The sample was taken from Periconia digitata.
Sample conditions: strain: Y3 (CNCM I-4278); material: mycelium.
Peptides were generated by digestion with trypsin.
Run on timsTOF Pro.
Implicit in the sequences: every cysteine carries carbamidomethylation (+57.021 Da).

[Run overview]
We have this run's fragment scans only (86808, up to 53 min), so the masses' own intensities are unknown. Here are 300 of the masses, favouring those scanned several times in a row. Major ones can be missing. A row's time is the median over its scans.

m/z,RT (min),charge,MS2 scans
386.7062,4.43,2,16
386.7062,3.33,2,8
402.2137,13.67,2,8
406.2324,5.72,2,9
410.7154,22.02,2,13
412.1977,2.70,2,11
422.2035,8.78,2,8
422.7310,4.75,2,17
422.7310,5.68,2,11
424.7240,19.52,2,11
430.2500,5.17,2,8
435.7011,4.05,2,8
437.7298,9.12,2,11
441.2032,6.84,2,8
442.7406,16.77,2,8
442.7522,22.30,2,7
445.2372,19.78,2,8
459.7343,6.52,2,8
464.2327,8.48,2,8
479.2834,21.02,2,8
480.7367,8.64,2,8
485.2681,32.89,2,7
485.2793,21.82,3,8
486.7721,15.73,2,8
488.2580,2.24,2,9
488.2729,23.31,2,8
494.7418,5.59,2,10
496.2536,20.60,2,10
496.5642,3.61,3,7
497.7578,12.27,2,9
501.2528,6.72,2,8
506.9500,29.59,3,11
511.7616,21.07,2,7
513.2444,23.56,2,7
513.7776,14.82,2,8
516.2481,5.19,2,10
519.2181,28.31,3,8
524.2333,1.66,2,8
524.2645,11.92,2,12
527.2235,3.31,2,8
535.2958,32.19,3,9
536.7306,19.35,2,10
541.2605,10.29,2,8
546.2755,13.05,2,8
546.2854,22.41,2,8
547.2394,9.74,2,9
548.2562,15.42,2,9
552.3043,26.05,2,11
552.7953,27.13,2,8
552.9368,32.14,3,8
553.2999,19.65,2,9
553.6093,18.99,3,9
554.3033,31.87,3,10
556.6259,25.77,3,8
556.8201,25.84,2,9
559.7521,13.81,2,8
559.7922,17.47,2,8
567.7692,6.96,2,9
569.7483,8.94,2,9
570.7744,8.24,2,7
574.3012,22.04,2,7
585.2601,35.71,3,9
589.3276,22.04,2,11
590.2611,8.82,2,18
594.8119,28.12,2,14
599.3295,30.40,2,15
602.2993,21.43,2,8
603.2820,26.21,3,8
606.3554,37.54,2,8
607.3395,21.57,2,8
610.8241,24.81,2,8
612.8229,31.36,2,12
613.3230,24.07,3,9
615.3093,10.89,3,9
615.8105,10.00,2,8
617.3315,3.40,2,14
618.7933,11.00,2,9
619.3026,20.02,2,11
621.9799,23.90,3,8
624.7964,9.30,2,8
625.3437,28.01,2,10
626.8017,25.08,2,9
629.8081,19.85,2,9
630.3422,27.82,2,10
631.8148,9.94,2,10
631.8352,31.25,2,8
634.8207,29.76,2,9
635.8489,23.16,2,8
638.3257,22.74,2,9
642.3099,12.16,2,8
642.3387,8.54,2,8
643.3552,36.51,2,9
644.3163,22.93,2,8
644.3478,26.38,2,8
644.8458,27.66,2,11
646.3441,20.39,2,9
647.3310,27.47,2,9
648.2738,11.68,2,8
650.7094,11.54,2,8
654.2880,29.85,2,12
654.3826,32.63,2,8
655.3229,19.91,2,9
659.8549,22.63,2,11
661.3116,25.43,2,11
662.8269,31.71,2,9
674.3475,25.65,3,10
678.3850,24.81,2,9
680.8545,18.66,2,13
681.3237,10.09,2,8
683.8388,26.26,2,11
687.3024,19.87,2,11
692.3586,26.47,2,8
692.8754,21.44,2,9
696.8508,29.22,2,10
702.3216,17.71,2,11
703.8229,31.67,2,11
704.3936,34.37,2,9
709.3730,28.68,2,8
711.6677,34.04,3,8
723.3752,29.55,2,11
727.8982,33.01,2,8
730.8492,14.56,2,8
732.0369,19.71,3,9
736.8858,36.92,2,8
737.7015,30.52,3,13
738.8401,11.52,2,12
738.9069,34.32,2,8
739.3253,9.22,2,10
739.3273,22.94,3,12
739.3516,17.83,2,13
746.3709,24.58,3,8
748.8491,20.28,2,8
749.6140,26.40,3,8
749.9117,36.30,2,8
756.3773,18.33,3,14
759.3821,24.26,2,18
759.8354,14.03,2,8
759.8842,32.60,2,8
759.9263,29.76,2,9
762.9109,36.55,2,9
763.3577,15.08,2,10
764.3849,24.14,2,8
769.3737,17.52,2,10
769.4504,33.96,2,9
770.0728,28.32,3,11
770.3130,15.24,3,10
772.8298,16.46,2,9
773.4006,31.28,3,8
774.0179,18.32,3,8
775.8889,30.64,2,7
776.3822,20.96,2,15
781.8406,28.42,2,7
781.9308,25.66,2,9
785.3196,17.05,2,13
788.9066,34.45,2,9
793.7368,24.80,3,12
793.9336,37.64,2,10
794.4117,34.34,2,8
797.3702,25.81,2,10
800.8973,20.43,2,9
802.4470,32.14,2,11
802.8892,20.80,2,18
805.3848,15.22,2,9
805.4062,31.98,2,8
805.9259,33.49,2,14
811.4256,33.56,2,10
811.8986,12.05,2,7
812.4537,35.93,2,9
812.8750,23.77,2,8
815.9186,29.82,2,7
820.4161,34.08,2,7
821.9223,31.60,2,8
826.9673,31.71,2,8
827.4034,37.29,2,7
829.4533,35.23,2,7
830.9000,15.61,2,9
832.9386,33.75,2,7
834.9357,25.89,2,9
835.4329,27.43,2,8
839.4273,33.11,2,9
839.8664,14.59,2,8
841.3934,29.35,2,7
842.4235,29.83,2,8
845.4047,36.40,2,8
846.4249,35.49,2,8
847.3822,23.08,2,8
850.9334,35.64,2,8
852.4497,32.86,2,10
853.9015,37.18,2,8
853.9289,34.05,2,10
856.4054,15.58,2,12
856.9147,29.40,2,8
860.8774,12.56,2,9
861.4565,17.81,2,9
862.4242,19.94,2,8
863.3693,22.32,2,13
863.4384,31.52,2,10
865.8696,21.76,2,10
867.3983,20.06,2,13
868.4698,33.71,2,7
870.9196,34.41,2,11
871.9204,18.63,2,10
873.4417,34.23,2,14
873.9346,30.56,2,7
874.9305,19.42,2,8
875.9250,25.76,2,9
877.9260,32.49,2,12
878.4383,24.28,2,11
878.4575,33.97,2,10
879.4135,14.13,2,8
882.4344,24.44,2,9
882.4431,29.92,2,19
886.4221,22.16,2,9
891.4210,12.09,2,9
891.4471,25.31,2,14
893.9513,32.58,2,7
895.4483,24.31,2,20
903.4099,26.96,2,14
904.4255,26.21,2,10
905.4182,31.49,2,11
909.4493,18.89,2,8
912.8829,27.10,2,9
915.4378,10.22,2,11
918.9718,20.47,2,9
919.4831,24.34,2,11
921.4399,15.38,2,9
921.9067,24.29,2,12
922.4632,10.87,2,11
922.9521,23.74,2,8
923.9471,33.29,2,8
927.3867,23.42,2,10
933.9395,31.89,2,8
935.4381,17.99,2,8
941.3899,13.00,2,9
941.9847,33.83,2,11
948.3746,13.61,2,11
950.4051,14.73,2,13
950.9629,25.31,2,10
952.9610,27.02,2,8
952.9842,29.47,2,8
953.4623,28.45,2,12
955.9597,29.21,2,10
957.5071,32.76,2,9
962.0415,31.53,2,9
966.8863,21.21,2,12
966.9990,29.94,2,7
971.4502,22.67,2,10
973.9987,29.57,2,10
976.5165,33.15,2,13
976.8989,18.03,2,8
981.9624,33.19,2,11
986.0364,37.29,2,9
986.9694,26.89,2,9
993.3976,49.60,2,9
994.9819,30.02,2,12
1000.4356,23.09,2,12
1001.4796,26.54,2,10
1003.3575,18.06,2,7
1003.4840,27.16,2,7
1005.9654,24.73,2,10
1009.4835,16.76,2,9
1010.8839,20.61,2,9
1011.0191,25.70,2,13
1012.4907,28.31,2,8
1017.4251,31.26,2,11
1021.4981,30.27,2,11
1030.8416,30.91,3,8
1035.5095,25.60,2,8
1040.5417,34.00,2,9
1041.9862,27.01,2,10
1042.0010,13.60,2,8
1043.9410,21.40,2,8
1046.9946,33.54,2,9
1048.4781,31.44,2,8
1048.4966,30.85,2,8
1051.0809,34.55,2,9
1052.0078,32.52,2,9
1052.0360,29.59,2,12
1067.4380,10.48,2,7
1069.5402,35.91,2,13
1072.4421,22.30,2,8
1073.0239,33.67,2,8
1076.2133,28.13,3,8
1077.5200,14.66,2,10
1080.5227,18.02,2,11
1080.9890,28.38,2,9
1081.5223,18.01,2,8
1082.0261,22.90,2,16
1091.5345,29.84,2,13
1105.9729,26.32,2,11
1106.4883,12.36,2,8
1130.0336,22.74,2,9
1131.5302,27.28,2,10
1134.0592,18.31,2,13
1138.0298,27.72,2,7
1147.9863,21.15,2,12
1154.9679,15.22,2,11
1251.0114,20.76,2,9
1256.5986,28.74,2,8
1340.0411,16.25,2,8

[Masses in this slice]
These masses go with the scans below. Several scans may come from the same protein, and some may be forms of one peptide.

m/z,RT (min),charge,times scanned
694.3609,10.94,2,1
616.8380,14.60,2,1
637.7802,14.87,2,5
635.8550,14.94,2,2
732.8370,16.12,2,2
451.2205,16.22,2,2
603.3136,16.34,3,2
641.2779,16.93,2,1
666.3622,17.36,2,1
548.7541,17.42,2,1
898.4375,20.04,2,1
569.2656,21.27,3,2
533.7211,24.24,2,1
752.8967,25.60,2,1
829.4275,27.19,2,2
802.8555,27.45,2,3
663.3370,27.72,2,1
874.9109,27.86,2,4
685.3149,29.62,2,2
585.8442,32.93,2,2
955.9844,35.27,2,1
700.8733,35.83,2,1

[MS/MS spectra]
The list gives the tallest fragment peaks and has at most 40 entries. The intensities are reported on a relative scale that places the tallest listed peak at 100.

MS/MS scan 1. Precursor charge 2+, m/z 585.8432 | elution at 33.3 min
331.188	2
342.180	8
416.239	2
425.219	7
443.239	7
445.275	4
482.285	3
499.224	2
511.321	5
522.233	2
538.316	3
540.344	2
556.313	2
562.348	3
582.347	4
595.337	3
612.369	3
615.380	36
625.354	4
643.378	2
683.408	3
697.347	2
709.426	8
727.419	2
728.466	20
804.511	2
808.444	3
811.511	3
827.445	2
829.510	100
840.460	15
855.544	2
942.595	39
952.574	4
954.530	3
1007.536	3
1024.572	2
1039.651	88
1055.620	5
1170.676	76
Marked peaks: {"b(3)": 342.180, "b(4)-18": 425.219, "y(4)": 445.275, "y(10)-18(2+)": 511.321, "b(5)": 556.313, "y(6)": 615.380, "y(7)": 728.466, "y(8)": 829.510, "b(8)": 840.460, "y(9)": 942.595, "b(10)": 1024.572, "y(10)": 1039.651}
Peptide matches:
- MPITLGINIAK, 99%
Source protein: Actin cytoskeleton-regulatory complex protein SLA1 (PDIGIT_LOCUS5138, A0A9W4XHH1)

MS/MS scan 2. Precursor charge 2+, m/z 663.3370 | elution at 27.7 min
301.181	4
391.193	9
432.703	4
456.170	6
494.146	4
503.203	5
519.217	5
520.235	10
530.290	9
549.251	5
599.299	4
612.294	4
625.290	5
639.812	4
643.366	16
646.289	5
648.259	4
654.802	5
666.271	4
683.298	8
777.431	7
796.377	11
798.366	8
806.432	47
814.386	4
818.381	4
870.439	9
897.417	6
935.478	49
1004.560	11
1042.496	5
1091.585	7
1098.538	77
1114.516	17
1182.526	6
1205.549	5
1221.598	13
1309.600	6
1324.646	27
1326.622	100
Marked peaks: {"y(3)": 301.181, "b(3)": 391.193, "internal YEY": 456.170, "b(4)-17": 503.203, "b(4)": 520.235, "y(5)": 530.290, "y(6)": 643.366, "b(5)-17": 666.271, "b(5)": 683.298, "b(6)": 796.377, "y(7)": 806.432, "b(7)": 897.417, "y(8)": 935.478, "y(9)": 1098.538}
Peptide matches:
- NIYEYITQPGK, 99%
Source protein: Actin cytoskeleton-regulatory complex protein SLA1 (PDIGIT_LOCUS5138, A0A9W4XHH1)

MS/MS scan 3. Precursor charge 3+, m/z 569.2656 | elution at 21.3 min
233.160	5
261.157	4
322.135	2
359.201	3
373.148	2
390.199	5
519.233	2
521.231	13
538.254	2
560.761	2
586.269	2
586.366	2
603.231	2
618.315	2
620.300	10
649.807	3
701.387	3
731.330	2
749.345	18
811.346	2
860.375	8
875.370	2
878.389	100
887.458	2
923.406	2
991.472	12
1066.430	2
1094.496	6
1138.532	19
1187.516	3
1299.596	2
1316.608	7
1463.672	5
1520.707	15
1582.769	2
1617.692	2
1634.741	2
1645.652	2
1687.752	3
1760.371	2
Marked peaks: {"y(3)": 359.201, "b(4)-17": 373.148, "y(5)": 586.366, "y(11)-18(2+)": 649.807, "y(6)": 701.387, "y(7)": 887.458, "y(11)-17": 1299.596, "y(11)": 1316.608, "y(12)": 1463.672, "y(13)": 1520.707, "y(14)-17": 1617.692, "y(14)": 1634.741}
Peptide matches:
- ANGFEDNAWDVKPSR, 99%
Source protein: Actin cytoskeleton-regulatory complex protein SLA1 (PDIGIT_LOCUS5138, A0A9W4XHH1)

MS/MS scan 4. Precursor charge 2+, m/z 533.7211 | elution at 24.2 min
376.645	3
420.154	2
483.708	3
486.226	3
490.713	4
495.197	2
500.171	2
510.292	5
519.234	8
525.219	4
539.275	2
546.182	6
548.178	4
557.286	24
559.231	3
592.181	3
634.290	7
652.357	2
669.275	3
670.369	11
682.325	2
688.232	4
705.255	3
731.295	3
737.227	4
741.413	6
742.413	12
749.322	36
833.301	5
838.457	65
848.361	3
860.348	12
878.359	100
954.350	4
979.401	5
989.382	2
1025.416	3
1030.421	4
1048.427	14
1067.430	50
Marked peaks: {"precursor-17(2+)": 525.219, "b(5)": 548.178, "y(4)": 634.290, "y(5)-18": 731.295, "y(5)": 749.322, "y(6)-18": 860.348, "y(6)": 878.359, "y(7)": 979.401}
Peptide matches:
- STEDDWWK, 99%
Source protein: Actin cytoskeleton-regulatory complex protein SLA1 (PDIGIT_LOCUS5138, A0A9W4XHH1)

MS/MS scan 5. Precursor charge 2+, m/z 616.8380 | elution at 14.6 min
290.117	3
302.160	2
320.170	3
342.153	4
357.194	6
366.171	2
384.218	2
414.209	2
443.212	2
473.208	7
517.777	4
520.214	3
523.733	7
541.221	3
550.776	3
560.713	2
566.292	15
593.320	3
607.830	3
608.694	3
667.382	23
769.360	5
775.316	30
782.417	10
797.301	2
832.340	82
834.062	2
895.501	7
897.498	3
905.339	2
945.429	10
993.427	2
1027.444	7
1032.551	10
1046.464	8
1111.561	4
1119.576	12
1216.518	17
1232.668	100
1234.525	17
Marked peaks: {"b(3)-18": 320.170, "b(5)": 566.292, "precursor-18(2+)": 607.830, "y(6)": 667.382, "y(7)": 782.417, "y(8)": 895.501, "y(9)": 1032.551, "y(10)": 1119.576, "precursor": 1232.668}
Peptide matches:
- ISHLDPNAPIR, 99%
Source protein: Protein kinase domain-containing protein (PDIGIT_LOCUS13365, A0A9W4XW24)

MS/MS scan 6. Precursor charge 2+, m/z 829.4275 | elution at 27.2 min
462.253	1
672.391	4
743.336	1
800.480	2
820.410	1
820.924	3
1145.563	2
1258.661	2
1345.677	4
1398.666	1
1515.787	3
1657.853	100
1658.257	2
Marked peaks: {"y(4)": 462.253, "y(6)": 672.391, "y(7)": 800.480, "precursor-17(2+)": 820.924, "y(10)": 1145.563, "y(11)": 1258.661, "y(12)": 1345.677, "b(14)": 1398.666, "y(14)": 1515.787, "precursor": 1657.853}
Peptide matches:
- AAGISLDDDKPLSDIK, 99%
Source protein: Actin cytoskeleton-regulatory complex protein SLA1 (PDIGIT_LOCUS5138, A0A9W4XHH1)

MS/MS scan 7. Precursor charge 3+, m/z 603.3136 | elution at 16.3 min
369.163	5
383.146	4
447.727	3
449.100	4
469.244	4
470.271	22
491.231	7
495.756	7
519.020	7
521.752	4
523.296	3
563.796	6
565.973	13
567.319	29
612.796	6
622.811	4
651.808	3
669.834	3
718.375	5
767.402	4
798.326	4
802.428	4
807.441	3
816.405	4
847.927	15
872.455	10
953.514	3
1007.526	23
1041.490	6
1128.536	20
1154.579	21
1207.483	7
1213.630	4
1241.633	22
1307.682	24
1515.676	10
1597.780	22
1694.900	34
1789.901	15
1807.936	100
Marked peaks: {"y(4)": 470.271, "b(9)-17(2+)": 495.756, "y(5)": 567.319, "b(11)-17(2+)": 612.796, "b(12)(2+)": 669.834, "b(13)(2+)": 718.375, "b(7)": 807.441, "y(15)(2+)": 847.927, "y(8)": 872.455, "b(9)": 1007.526, "b(10)": 1154.579, "a(11)": 1213.630, "b(11)": 1241.633, "y(14)": 1597.780, "precursor": 1807.936}
Peptide matches:
- LPQRPQSEAFSPPPTR, 99%
Source protein: Actin cytoskeleton-regulatory complex protein SLA1 (PDIGIT_LOCUS5138, A0A9W4XHH1)

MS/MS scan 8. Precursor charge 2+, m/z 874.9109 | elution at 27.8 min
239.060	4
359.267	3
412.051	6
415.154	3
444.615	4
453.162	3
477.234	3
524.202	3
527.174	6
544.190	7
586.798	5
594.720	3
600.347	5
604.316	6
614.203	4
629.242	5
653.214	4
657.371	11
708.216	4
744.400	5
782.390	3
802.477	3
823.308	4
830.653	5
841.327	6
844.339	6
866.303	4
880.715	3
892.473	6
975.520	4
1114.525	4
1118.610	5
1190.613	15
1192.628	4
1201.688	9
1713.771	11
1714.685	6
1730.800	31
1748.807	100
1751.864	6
Marked peaks: {"b(4)": 415.154, "b(5)-17": 527.174, "b(5)": 544.190, "y(6)": 600.347, "b(6)-17": 614.203, "y(7)": 657.371, "y(8)": 744.400, "b(9)-17": 841.327, "y(12)": 1118.610}
Peptide matches:
- QNGDESGGLFSGPGGTLR, 90%
Source protein: Actin cytoskeleton-regulatory complex protein SLA1 (PDIGIT_LOCUS5138, A0A9W4XHH1)

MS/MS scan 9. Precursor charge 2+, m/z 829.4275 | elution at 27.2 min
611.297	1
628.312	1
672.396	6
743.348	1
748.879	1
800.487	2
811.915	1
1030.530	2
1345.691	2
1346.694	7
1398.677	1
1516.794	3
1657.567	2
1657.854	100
The same precursor as scan 6 and at about the same time. The peaks in common include that scan's b(14), y(6), y(7) and y(12).
Marked peaks: {"y(6)": 672.396, "b(8)": 743.348, "y(7)": 800.487, "y(9)": 1030.530, "y(12)": 1345.691, "b(14)": 1398.677}
Peptide matches:
- AAGISLDDDKPLSDIK, 90%
Source protein: Actin cytoskeleton-regulatory complex protein SLA1 (PDIGIT_LOCUS5138, A0A9W4XHH1)

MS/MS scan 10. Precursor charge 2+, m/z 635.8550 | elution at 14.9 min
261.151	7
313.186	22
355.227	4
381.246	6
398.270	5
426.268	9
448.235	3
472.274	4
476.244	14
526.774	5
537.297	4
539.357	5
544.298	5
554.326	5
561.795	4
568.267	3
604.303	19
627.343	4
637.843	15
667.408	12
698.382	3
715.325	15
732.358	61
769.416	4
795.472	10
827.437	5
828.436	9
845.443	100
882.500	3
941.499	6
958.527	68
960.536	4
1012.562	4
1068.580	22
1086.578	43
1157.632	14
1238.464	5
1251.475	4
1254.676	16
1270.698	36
Marked peaks: {"y(2)": 261.151, "b(3)": 313.186, "b(4)": 426.268, "y(4)": 476.244, "b(5)": 539.357, "y(5)": 604.303, "precursor-17(2+)": 627.343, "b(6)": 667.408, "y(6)-17": 715.325, "y(6)": 732.358, "b(7)": 795.472, "y(7)-18": 827.437, "y(7)": 845.443, "b(8)": 882.500, "y(8)-17": 941.499, "y(8)": 958.527, "y(9)-18": 1068.580, "y(9)": 1086.578, "y(10)": 1157.632, "precursor": 1270.698}
Peptide matches:
- IAQILQQSQNK, 99%
Source protein: Band 7 domain-containing protein (PDIGIT_LOCUS8175, A0A9W4UIV3)

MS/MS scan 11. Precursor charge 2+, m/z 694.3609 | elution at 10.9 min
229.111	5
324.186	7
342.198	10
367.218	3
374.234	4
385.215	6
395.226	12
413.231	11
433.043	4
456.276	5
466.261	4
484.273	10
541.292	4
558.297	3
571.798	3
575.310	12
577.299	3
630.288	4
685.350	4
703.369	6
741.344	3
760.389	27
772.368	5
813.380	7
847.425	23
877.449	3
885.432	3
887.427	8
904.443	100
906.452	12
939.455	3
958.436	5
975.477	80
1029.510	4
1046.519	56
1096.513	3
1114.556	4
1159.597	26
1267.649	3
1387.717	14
Marked peaks: {"b(3)-18": 324.186, "b(3)": 342.198, "y(3)": 374.234, "b(4)-18": 395.226, "b(4)": 413.231, "a(5)": 456.276, "b(5)-18": 466.261, "b(5)": 484.273, "b(6)": 541.292, "y(5)": 575.310, "b(8)": 685.350, "y(6)": 703.369, "y(7)": 760.389, "y(8)": 847.425, "y(9)": 904.443, "y(10)": 975.477, "y(11)": 1046.519, "b(12)-17": 1096.513, "y(12)": 1159.597}
Peptide matches:
- EVLAAGSGQSNVQK, 99%
Source protein: Actin cytoskeleton-regulatory complex protein SLA1 (PDIGIT_LOCUS5138, A0A9W4XHH1)

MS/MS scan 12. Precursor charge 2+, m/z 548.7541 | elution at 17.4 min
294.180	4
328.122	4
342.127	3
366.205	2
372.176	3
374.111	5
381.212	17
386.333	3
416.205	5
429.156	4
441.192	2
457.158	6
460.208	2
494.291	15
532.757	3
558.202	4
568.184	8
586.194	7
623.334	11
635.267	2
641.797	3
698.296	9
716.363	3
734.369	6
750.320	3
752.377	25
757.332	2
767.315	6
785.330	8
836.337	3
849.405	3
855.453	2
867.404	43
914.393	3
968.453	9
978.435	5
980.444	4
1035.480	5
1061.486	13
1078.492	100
Marked peaks: {"y(2)": 294.180, "internal EEL": 372.176, "y(3)": 381.212, "b(4)-17": 457.158, "y(4)": 494.291, "b(5)-17": 586.194, "y(5)": 623.334, "b(6)-18": 698.296, "y(6)-18": 734.369, "y(6)": 752.377, "b(7)-18": 785.330, "y(7)-18": 849.405, "y(7)": 867.404, "y(8)": 968.453}
Peptide matches:
- QTDEELSFK, 99%
Source protein: Actin cytoskeleton-regulatory complex protein SLA1 (PDIGIT_LOCUS5138, A0A9W4XHH1)

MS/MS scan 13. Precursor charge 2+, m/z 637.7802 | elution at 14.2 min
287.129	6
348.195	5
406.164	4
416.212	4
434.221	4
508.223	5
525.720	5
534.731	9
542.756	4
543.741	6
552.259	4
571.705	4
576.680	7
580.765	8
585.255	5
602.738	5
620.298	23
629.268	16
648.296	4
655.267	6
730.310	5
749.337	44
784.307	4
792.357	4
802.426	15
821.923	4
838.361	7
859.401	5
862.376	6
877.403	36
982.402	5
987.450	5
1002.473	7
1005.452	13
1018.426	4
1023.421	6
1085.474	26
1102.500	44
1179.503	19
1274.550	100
Marked peaks: {"y(4)-18": 416.212, "y(4)": 434.221, "y(9)-18(2+)": 542.756, "y(5)": 620.298, "precursor-17(2+)": 629.268, "b(6)": 655.267, "y(6)": 749.337, "y(7)-18": 859.401, "y(7)": 877.403, "y(8)-18": 987.450, "y(8)": 1005.452, "y(9)-17": 1085.474, "y(9)": 1102.500, "precursor": 1274.550}
Peptide matches:
- DGPQQEWSAEK, 99%
Source protein: Actin cytoskeleton-regulatory complex protein SLA1 (PDIGIT_LOCUS5138, A0A9W4XHH1)

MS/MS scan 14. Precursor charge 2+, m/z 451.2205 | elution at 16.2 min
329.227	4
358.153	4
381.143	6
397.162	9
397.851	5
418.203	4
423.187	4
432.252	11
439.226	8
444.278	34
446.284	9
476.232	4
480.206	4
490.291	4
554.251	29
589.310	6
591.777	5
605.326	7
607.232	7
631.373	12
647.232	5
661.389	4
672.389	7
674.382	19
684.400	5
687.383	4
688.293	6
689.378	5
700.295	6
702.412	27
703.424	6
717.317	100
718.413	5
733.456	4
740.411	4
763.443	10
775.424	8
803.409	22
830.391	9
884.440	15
Marked peaks: {"y(3)": 439.226, "y(4)": 554.251, "y(5)-17": 700.295, "y(5)": 717.317, "y(6)": 830.391}
Peptide matches:
- ALYDYTR, 95%
Source protein: Actin cytoskeleton-regulatory complex protein SLA1 (PDIGIT_LOCUS5138, A0A9W4XHH1)

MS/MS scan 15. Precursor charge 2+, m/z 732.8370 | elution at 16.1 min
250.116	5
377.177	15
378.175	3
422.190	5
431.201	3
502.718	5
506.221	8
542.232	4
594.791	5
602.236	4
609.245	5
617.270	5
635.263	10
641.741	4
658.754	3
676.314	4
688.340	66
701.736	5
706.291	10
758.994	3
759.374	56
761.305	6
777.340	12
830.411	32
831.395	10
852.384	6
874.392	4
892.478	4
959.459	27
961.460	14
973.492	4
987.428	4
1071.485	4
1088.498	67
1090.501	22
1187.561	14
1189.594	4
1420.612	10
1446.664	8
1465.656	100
Marked peaks: {"a(2)": 250.116, "b(3)": 377.177, "b(4)": 506.221, "internal PVCNA": 542.232, "b(5)": 635.263, "y(6)": 688.340, "b(6)": 706.291, "y(7)": 759.374, "b(7)": 777.340, "y(8)": 830.411, "b(8)": 874.392, "y(9)": 959.459, "y(10)-17": 1071.485, "y(10)": 1088.498, "y(11)": 1187.561}
Peptide matches:
- NYVEEAAPVCNAK, 99%
Source protein: Actin cytoskeleton-regulatory complex protein SLA1 (PDIGIT_LOCUS5138, A0A9W4XHH1)

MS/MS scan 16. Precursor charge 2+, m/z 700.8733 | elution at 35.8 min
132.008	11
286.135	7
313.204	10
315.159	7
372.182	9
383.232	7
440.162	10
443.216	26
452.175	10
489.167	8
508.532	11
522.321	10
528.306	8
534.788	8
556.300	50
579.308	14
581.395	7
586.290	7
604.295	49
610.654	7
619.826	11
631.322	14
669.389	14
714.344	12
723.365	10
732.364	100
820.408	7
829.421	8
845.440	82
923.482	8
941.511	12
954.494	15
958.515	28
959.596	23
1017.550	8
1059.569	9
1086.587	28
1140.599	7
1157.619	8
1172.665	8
Against scan 10, this peptide measures about 130.04 Da heavier. Shared peaks include that scan's y(5), y(6), y(7), y(8), y(9) and y(10). Shifted by that mass: that scan's b(3) to 443.216 (b(4) here), b(4) to 556.300 (b(5) here), b(5) to 669.389 (b(6) here).
Marked peaks: {"b(3)": 315.159, "y(3)-17": 372.182, "b(4)": 443.216, "a(5)": 528.306, "y(9)-18(2+)": 534.788, "b(5)": 556.300, "y(10)(2+)": 579.308, "y(5)-18": 586.290, "y(5)": 604.295, "b(6)": 669.389, "y(6)-18": 714.344, "y(6)": 732.364, "y(7)": 845.440, "y(8)-17": 941.511, "y(8)": 958.515, "y(9)": 1086.587, "b(10)": 1140.599, "y(10)": 1157.619}
Peptide matches:
- (carb)-SIAQILQQSQNK, 90%
Source protein: Band 7 domain-containing protein (PDIGIT_LOCUS8175, A0A9W4UIV3)

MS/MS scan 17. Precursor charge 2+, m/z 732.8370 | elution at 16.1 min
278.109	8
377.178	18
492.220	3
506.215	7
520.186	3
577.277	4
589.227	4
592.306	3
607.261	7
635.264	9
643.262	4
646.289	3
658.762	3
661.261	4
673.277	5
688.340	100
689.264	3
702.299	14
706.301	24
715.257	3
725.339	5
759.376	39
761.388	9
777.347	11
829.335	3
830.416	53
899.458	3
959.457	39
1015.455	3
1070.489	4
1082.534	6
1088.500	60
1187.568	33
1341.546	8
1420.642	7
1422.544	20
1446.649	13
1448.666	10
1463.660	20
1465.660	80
The same precursor as scan 15 and at about the same time. The peaks in common include scan 15's b(6), b(7), y(6), y(7), y(8), y(9), y(10) and y(11).
Marked peaks: {"b(2)": 278.109, "b(3)": 377.178, "y(4)": 492.220, "b(5)": 635.264, "y(6)": 688.340, "b(6)": 706.301, "y(7)": 759.376, "b(7)": 777.347, "y(8)": 830.416, "y(9)": 959.457, "y(10)-18": 1070.489, "y(10)": 1088.500, "y(11)": 1187.568}
Peptide matches:
- NYVEEAAPVCNAK, 99%
Source protein: Actin cytoskeleton-regulatory complex protein SLA1 (PDIGIT_LOCUS5138, A0A9W4XHH1)

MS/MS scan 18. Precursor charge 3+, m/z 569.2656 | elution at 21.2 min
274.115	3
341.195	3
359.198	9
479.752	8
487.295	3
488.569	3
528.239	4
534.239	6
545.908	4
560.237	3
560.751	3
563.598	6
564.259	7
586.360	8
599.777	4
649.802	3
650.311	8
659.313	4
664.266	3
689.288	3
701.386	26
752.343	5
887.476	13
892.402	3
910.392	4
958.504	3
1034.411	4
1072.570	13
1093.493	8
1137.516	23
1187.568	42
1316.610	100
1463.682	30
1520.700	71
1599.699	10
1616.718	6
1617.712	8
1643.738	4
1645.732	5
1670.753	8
Same precursor as scan 3 and at about the same time. Recurring here: that scan's y(3), y(5), y(6), y(7), y(11), y(12) and y(13).
Marked peaks: {"y(3)-18": 341.195, "y(3)": 359.198, "y(8)(2+)": 479.752, "y(4)": 487.295, "precursor-17(3+)": 563.598, "y(5)": 586.360, "y(11)-18(2+)": 649.802, "y(6)": 701.386, "y(13)-17(2+)": 752.343, "y(7)": 887.476, "y(8)": 958.504, "y(10)": 1187.568, "y(11)": 1316.610, "y(12)": 1463.682, "y(13)": 1520.700, "y(14)-18": 1616.718, "y(14)-17": 1617.712}
Peptide matches:
- ANGFEDNAWDVKPSR, 99%
Source protein: Actin cytoskeleton-regulatory complex protein SLA1 (PDIGIT_LOCUS5138, A0A9W4XHH1)

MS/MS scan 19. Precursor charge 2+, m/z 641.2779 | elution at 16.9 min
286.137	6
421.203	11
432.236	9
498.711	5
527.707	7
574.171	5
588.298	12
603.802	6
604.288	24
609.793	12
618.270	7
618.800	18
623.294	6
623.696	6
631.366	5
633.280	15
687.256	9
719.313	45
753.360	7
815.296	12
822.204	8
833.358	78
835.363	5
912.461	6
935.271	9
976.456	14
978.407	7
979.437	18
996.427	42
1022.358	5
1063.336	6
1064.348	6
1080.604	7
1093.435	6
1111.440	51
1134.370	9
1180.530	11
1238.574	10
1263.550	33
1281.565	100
Marked peaks: {"b(3)": 286.137, "y(4)": 432.236, "y(9)(2+)": 498.711, "y(6)": 604.288, "y(7)": 719.313, "y(8)": 833.358, "y(9)-18": 978.407, "y(9)": 996.427, "b(10)": 1022.358, "y(10)-18": 1093.435, "y(10)": 1111.440}
Peptide matches:
- GLDYNDGDGDIK, 99%
Source protein: Protein kinase domain-containing protein (PDIGIT_LOCUS13365, A0A9W4XW24)

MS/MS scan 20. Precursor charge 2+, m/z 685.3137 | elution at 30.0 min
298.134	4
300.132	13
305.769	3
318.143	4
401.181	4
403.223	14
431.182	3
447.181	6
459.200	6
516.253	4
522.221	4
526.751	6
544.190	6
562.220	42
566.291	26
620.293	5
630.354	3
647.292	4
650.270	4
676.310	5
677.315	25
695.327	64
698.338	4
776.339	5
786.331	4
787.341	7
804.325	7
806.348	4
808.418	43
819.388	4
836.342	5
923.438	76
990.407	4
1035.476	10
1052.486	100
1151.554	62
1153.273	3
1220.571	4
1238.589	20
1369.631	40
Marked peaks: {"b(3)-18": 300.132, "b(3)": 318.143, "y(3)": 403.223, "y(8)(2+)": 526.751, "b(5)": 562.220, "y(4)": 566.291, "precursor-18(2+)": 676.310, "y(5)-18": 677.315, "y(5)": 695.327, "b(7)-18": 786.331, "y(6)": 808.418, "y(7)": 923.438, "y(8)-17": 1035.476, "y(8)": 1052.486, "y(9)": 1151.554, "y(10)-18": 1220.571, "y(10)": 1238.589, "precursor": 1369.631}
Peptide matches:
- MSVEDLEYVER, 99%
Source protein: Actin cytoskeleton-regulatory complex protein SLA1 (PDIGIT_LOCUS5138, A0A9W4XHH1)

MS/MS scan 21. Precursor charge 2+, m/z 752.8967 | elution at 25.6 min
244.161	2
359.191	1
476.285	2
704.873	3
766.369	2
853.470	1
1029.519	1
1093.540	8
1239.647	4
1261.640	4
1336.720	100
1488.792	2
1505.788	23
Marked peaks: {"y(2)": 244.161, "y(3)": 359.191, "b(5)": 476.285, "y(9)": 1029.519, "y(11)": 1239.647, "b(12)": 1261.640, "y(12)": 1336.720}
Peptide matches:
- PAPPLQTNDIVDPK, 90%
Source protein: Actin cytoskeleton-regulatory complex protein SLA1 (PDIGIT_LOCUS5138, A0A9W4XHH1)

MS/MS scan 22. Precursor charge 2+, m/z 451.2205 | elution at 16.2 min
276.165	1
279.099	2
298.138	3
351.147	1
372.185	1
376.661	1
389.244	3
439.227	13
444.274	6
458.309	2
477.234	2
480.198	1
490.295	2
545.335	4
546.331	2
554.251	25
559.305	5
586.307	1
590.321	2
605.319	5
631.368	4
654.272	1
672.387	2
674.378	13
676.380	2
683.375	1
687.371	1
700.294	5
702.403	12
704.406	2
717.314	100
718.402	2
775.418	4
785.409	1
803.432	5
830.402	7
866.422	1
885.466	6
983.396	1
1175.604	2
The same precursor as scan 14 and at about the same time. Shared peaks include scan 14's y(3), y(4), y(5) and y(6).
Marked peaks: {"y(2)": 276.165, "y(3)": 439.227, "y(4)": 554.251, "y(5)-17": 700.294, "y(5)": 717.314, "y(6)": 830.402}
Peptide matches:
- ALYDYTR, 99%
Source protein: Actin cytoskeleton-regulatory complex protein SLA1 (PDIGIT_LOCUS5138, A0A9W4XHH1)

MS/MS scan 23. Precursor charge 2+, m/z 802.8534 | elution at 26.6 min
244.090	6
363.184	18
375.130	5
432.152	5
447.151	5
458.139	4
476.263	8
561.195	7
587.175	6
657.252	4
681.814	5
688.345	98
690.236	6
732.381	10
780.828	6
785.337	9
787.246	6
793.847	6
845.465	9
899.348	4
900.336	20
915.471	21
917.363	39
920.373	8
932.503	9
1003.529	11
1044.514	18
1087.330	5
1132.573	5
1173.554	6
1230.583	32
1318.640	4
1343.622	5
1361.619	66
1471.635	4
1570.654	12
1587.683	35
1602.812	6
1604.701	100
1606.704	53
Marked peaks: {"b(2)": 244.090, "y(3)": 363.184, "b(3)": 375.130, "b(4)": 432.152, "internal MGEE": 447.151, "y(4)": 476.263, "b(5)": 561.195, "y(6)": 688.345, "b(6)": 690.236, "b(7)-17": 787.246, "precursor-18(2+)": 793.847, "b(8)-18": 899.348, "b(8)-17": 900.336, "y(8)": 915.471, "b(8)": 917.363, "y(9)": 1044.514, "y(10)": 1173.554, "y(11)": 1230.583, "y(12)-18": 1343.622, "y(12)": 1361.619, "precursor": 1604.701}
Peptide matches:
- DQMGEENLPDISEK, 99%
Source protein: Actin cytoskeleton-regulatory complex protein SLA1 (PDIGIT_LOCUS5138, A0A9W4XHH1)

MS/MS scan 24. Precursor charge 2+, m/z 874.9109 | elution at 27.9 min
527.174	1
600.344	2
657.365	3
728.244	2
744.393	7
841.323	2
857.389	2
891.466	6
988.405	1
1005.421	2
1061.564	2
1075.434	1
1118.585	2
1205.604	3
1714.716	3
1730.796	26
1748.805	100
Same precursor as scan 8 and at about the same time. The peaks in common include that scan's y(6), y(7), y(8) and y(12).
Marked peaks: {"b(5)-17": 527.174, "y(6)": 600.344, "y(7)": 657.365, "b(8)-17": 728.244, "y(8)": 744.393, "b(9)-17": 841.323, "y(9)": 891.466, "b(10)-17": 988.405, "b(10)": 1005.421, "y(11)": 1061.564, "b(11)-17": 1075.434, "y(12)": 1118.585, "y(13)": 1205.604, "precursor": 1748.805}
Peptide matches:
- QNGDESGGLFSGPGGTLR, 90%
Source protein: Actin cytoskeleton-regulatory complex protein SLA1 (PDIGIT_LOCUS5138, A0A9W4XHH1)

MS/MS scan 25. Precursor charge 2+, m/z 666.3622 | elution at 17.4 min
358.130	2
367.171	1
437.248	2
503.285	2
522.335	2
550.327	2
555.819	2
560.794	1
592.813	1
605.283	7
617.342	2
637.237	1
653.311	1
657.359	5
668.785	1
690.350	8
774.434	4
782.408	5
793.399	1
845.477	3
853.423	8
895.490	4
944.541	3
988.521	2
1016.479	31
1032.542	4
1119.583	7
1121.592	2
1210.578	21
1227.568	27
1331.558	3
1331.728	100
Relative to scan 5, the neutral mass is about 99.05 Da heavier. The peaks in common include scan 5's y(7), y(8), y(9) and y(10).
Marked peaks: {"b(4)": 437.248, "a(5)": 522.335, "b(5)": 550.327, "precursor-18(2+)": 657.359, "y(7)": 782.408, "y(8)": 895.490, "y(9)": 1032.542, "y(10)": 1119.583, "precursor": 1331.728}
Peptide matches:
- VISHLDPNAPIR, 75%
Source protein: Protein kinase domain-containing protein (PDIGIT_LOCUS13365, A0A9W4XW24), if the peptide is right

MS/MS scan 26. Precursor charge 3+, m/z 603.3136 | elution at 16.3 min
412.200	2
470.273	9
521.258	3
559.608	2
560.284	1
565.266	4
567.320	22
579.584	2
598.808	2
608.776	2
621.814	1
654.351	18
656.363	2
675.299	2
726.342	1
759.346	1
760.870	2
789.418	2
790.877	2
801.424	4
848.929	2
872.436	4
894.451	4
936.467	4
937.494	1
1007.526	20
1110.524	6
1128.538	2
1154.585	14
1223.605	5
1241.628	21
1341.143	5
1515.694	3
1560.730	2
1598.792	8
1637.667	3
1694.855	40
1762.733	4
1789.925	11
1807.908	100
Same precursor as scan 7 and at about the same time. Shared peaks include scan 7's b(9), b(10), b(11), y(4) and y(5).
Marked peaks: {"y(4)": 470.273, "y(5)": 567.320, "y(6)": 654.351, "y(7)": 801.424, "b(9)": 1007.526, "b(10)": 1154.585, "b(11)-18": 1223.605, "b(11)": 1241.628, "y(15)": 1694.855}
Peptide matches:
- LPQRPQSEAFSPPPTR, 90%
Source protein: Actin cytoskeleton-regulatory complex protein SLA1 (PDIGIT_LOCUS5138, A0A9W4XHH1)

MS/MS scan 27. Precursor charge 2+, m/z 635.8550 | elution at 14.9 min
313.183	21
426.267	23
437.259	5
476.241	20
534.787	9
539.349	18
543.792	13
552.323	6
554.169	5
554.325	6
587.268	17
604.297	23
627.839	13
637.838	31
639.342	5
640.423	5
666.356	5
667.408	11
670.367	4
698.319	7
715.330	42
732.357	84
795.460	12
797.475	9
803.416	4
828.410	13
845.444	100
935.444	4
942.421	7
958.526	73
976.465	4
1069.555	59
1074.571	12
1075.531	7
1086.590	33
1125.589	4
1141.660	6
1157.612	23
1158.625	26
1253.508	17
Same precursor as scan 10 and at about the same time. The peaks in common include scan 10's b(7), y(4), y(5), y(6), y(7), y(8), y(9) and y(10).
Marked peaks: {"b(3)": 313.183, "b(4)": 426.267, "y(4)": 476.241, "y(9)-18(2+)": 534.787, "b(5)": 539.349, "y(9)(2+)": 543.792, "y(5)-17": 587.268, "y(5)": 604.297, "b(6)": 667.408, "y(6)-17": 715.330, "y(6)": 732.357, "b(7)": 795.460, "y(7)-17": 828.410, "y(7)": 845.444, "y(8)": 958.526, "y(9)-17": 1069.555, "y(9)": 1086.590, "y(10)": 1157.612, "y(10) 13C": 1158.625}
Peptide matches:
- IAQILQQSQNK, 99%
Source protein: Band 7 domain-containing protein (PDIGIT_LOCUS8175, A0A9W4UIV3)

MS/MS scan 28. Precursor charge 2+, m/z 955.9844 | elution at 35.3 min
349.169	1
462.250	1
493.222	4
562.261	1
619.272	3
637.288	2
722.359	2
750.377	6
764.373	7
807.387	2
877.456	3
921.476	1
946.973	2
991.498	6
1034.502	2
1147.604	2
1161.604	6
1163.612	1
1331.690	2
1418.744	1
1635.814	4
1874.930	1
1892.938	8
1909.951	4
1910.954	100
Marked peaks: {"y(3)": 349.169, "y(4)": 462.250, "b(4)": 493.222, "b(5)-18": 562.261, "b(6)-18": 619.272, "b(6)": 637.288, "b(7)": 750.377, "y(7)": 764.373, "b(8)": 807.387, "y(8)": 877.456, "precursor-18(2+)": 946.973, "y(9)": 991.498, "b(10)": 1034.502, "b(11)": 1147.604, "y(11)": 1161.604, "y(13)": 1331.690, "y(14)": 1418.744, "precursor": 1910.954}
Peptide matches:
- YLDTSGLGLNISQSLSDK, 99%
Source protein: Band 7 domain-containing protein (PDIGIT_LOCUS8175, A0A9W4UIV3)

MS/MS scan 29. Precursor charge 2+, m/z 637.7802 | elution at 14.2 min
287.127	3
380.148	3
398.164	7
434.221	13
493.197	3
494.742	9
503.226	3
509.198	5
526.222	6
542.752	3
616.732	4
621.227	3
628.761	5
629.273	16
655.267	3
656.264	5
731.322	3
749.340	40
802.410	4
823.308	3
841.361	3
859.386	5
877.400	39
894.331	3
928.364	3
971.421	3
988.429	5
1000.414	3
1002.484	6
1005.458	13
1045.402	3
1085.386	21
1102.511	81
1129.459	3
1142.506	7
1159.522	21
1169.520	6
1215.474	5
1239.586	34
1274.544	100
Same precursor as scan 13 and at about the same time. Recurring here: that scan's b(6), y(4), y(6), y(7), y(8) and y(9).
Marked peaks: {"b(4)-18": 380.148, "b(4)": 398.164, "y(4)": 434.221, "y(8)(2+)": 503.226, "b(5)-17": 509.198, "b(5)": 526.222, "y(9)-18(2+)": 542.752, "precursor-17(2+)": 629.273, "b(6)": 655.267, "y(6)-18": 731.322, "y(6)": 749.340, "y(7)-18": 859.386, "y(7)": 877.400, "b(8)": 928.364, "y(8)-17": 988.429, "y(8)": 1005.458, "y(9)": 1102.511, "y(10)-17": 1142.506, "y(10)": 1159.522}
Peptide matches:
- DGPQQEWSAEK, 99%
Source protein: Actin cytoskeleton-regulatory complex protein SLA1 (PDIGIT_LOCUS5138, A0A9W4XHH1)

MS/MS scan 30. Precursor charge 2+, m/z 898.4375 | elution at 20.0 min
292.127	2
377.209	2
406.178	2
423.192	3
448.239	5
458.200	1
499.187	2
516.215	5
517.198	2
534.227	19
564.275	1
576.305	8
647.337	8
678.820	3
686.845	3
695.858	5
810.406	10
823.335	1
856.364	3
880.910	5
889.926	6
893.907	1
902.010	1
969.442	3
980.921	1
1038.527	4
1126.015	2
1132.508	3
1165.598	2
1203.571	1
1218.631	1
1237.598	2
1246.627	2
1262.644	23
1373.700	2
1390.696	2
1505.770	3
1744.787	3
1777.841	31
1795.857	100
Marked peaks: {"b(2)": 292.127, "y(3)": 377.209, "b(3)": 406.178, "b(4)-18": 516.215, "b(4)-17": 517.198, "b(4)": 534.227, "y(5)": 576.305, "y(6)": 647.337, "y(12)-18(2+)": 686.845, "y(12)(2+)": 695.858, "y(7)": 810.406, "b(7)-17": 856.364, "precursor-17(2+)": 889.926, "b(8)-17": 969.442, "b(9)-17": 1132.508, "y(10)": 1165.598, "y(11)": 1262.644, "y(12)": 1390.696, "precursor": 1795.857}
Peptide matches:
- QYNQPQNLYAQATTR, 99%
Source protein: Protein kinase domain-containing protein (PDIGIT_LOCUS13365, A0A9W4XW24)

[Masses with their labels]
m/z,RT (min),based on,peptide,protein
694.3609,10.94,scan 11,EVLAAGSGQSNVQK,Actin cytoskeleton-regulatory complex protein SLA1 (A0A9W4XHH1)
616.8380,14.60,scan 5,ISHLDPNAPIR,Protein kinase domain-containing protein (A0A9W4XW24)
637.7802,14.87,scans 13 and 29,DGPQQEWSAEK,Actin cytoskeleton-regulatory complex protein SLA1 (A0A9W4XHH1)
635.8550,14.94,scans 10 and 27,IAQILQQSQNK,Band 7 domain-containing protein (A0A9W4UIV3)
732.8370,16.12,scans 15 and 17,NYVEEAAPVCNAK,Actin cytoskeleton-regulatory complex protein SLA1 (A0A9W4XHH1)
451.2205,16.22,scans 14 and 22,ALYDYTR,Actin cytoskeleton-regulatory complex protein SLA1 (A0A9W4XHH1)
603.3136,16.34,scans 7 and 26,LPQRPQSEAFSPPPTR,Actin cytoskeleton-regulatory complex protein SLA1 (A0A9W4XHH1)
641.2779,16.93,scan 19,GLDYNDGDGDIK,Protein kinase domain-containing protein (A0A9W4XW24)
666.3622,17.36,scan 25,VISHLDPNAPIR (uncertain),"Protein kinase domain-containing protein (A0A9W4XW24), if the peptide is right"
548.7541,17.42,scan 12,QTDEELSFK,Actin cytoskeleton-regulatory complex protein SLA1 (A0A9W4XHH1)
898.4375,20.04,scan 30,QYNQPQNLYAQATTR,Protein kinase domain-containing protein (A0A9W4XW24)
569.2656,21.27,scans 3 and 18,ANGFEDNAWDVKPSR,Actin cytoskeleton-regulatory complex protein SLA1 (A0A9W4XHH1)
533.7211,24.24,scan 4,STEDDWWK,Actin cytoskeleton-regulatory complex protein SLA1 (A0A9W4XHH1)
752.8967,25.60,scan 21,PAPPLQTNDIVDPK,Actin cytoskeleton-regulatory complex protein SLA1 (A0A9W4XHH1)
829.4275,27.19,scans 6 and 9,AAGISLDDDKPLSDIK,Actin cytoskeleton-regulatory complex protein SLA1 (A0A9W4XHH1)
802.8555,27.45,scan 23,DQMGEENLPDISEK,Actin cytoskeleton-regulatory complex protein SLA1 (A0A9W4XHH1)
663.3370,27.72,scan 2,NIYEYITQPGK,Actin cytoskeleton-regulatory complex protein SLA1 (A0A9W4XHH1)
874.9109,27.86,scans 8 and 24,QNGDESGGLFSGPGGTLR,Actin cytoskeleton-regulatory complex protein SLA1 (A0A9W4XHH1)
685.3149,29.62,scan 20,MSVEDLEYVER,Actin cytoskeleton-regulatory complex protein SLA1 (A0A9W4XHH1)
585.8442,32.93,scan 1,MPITLGINIAK,Actin cytoskeleton-regulatory complex protein SLA1 (A0A9W4XHH1)
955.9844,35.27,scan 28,YLDTSGLGLNISQSLSDK,Band 7 domain-containing protein (A0A9W4UIV3)
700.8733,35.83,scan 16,(carb)-SIAQILQQSQNK,Band 7 domain-containing protein (A0A9W4UIV3)

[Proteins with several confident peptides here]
- Scans 1, 2, 3, 4, 6, 7, 8, 9, 11, 12, 13, 14, 15, 17, 18, 20, 21, 22, 23, 24, 26 and 29: 15 peptides of Actin cytoskeleton-regulatory complex protein SLA1 (PDIGIT_LOCUS5138, A0A9W4XHH1). These scans cover residues 35-42, 62-90, 225-240, 288-298, 302-312, 324-334, 387-400, 571-597, 649-662, 692-709, 717-730 and 763-777 of its 1117 residues.
- Scans 5, 19 and 30: 3 peptides of Protein kinase domain-containing protein (PDIGIT_LOCUS13365, A0A9W4XW24). These scans cover residues 82-93, 814-828 and 853-863 of its 922 residues. Scan 25 may belong here too.
- Scans 10, 16, 27 and 28: 3 peptides of Band 7 domain-containing protein (PDIGIT_LOCUS8175, A0A9W4UIV3). These scans cover residues 351-362 and 364-381 of its 386 residues.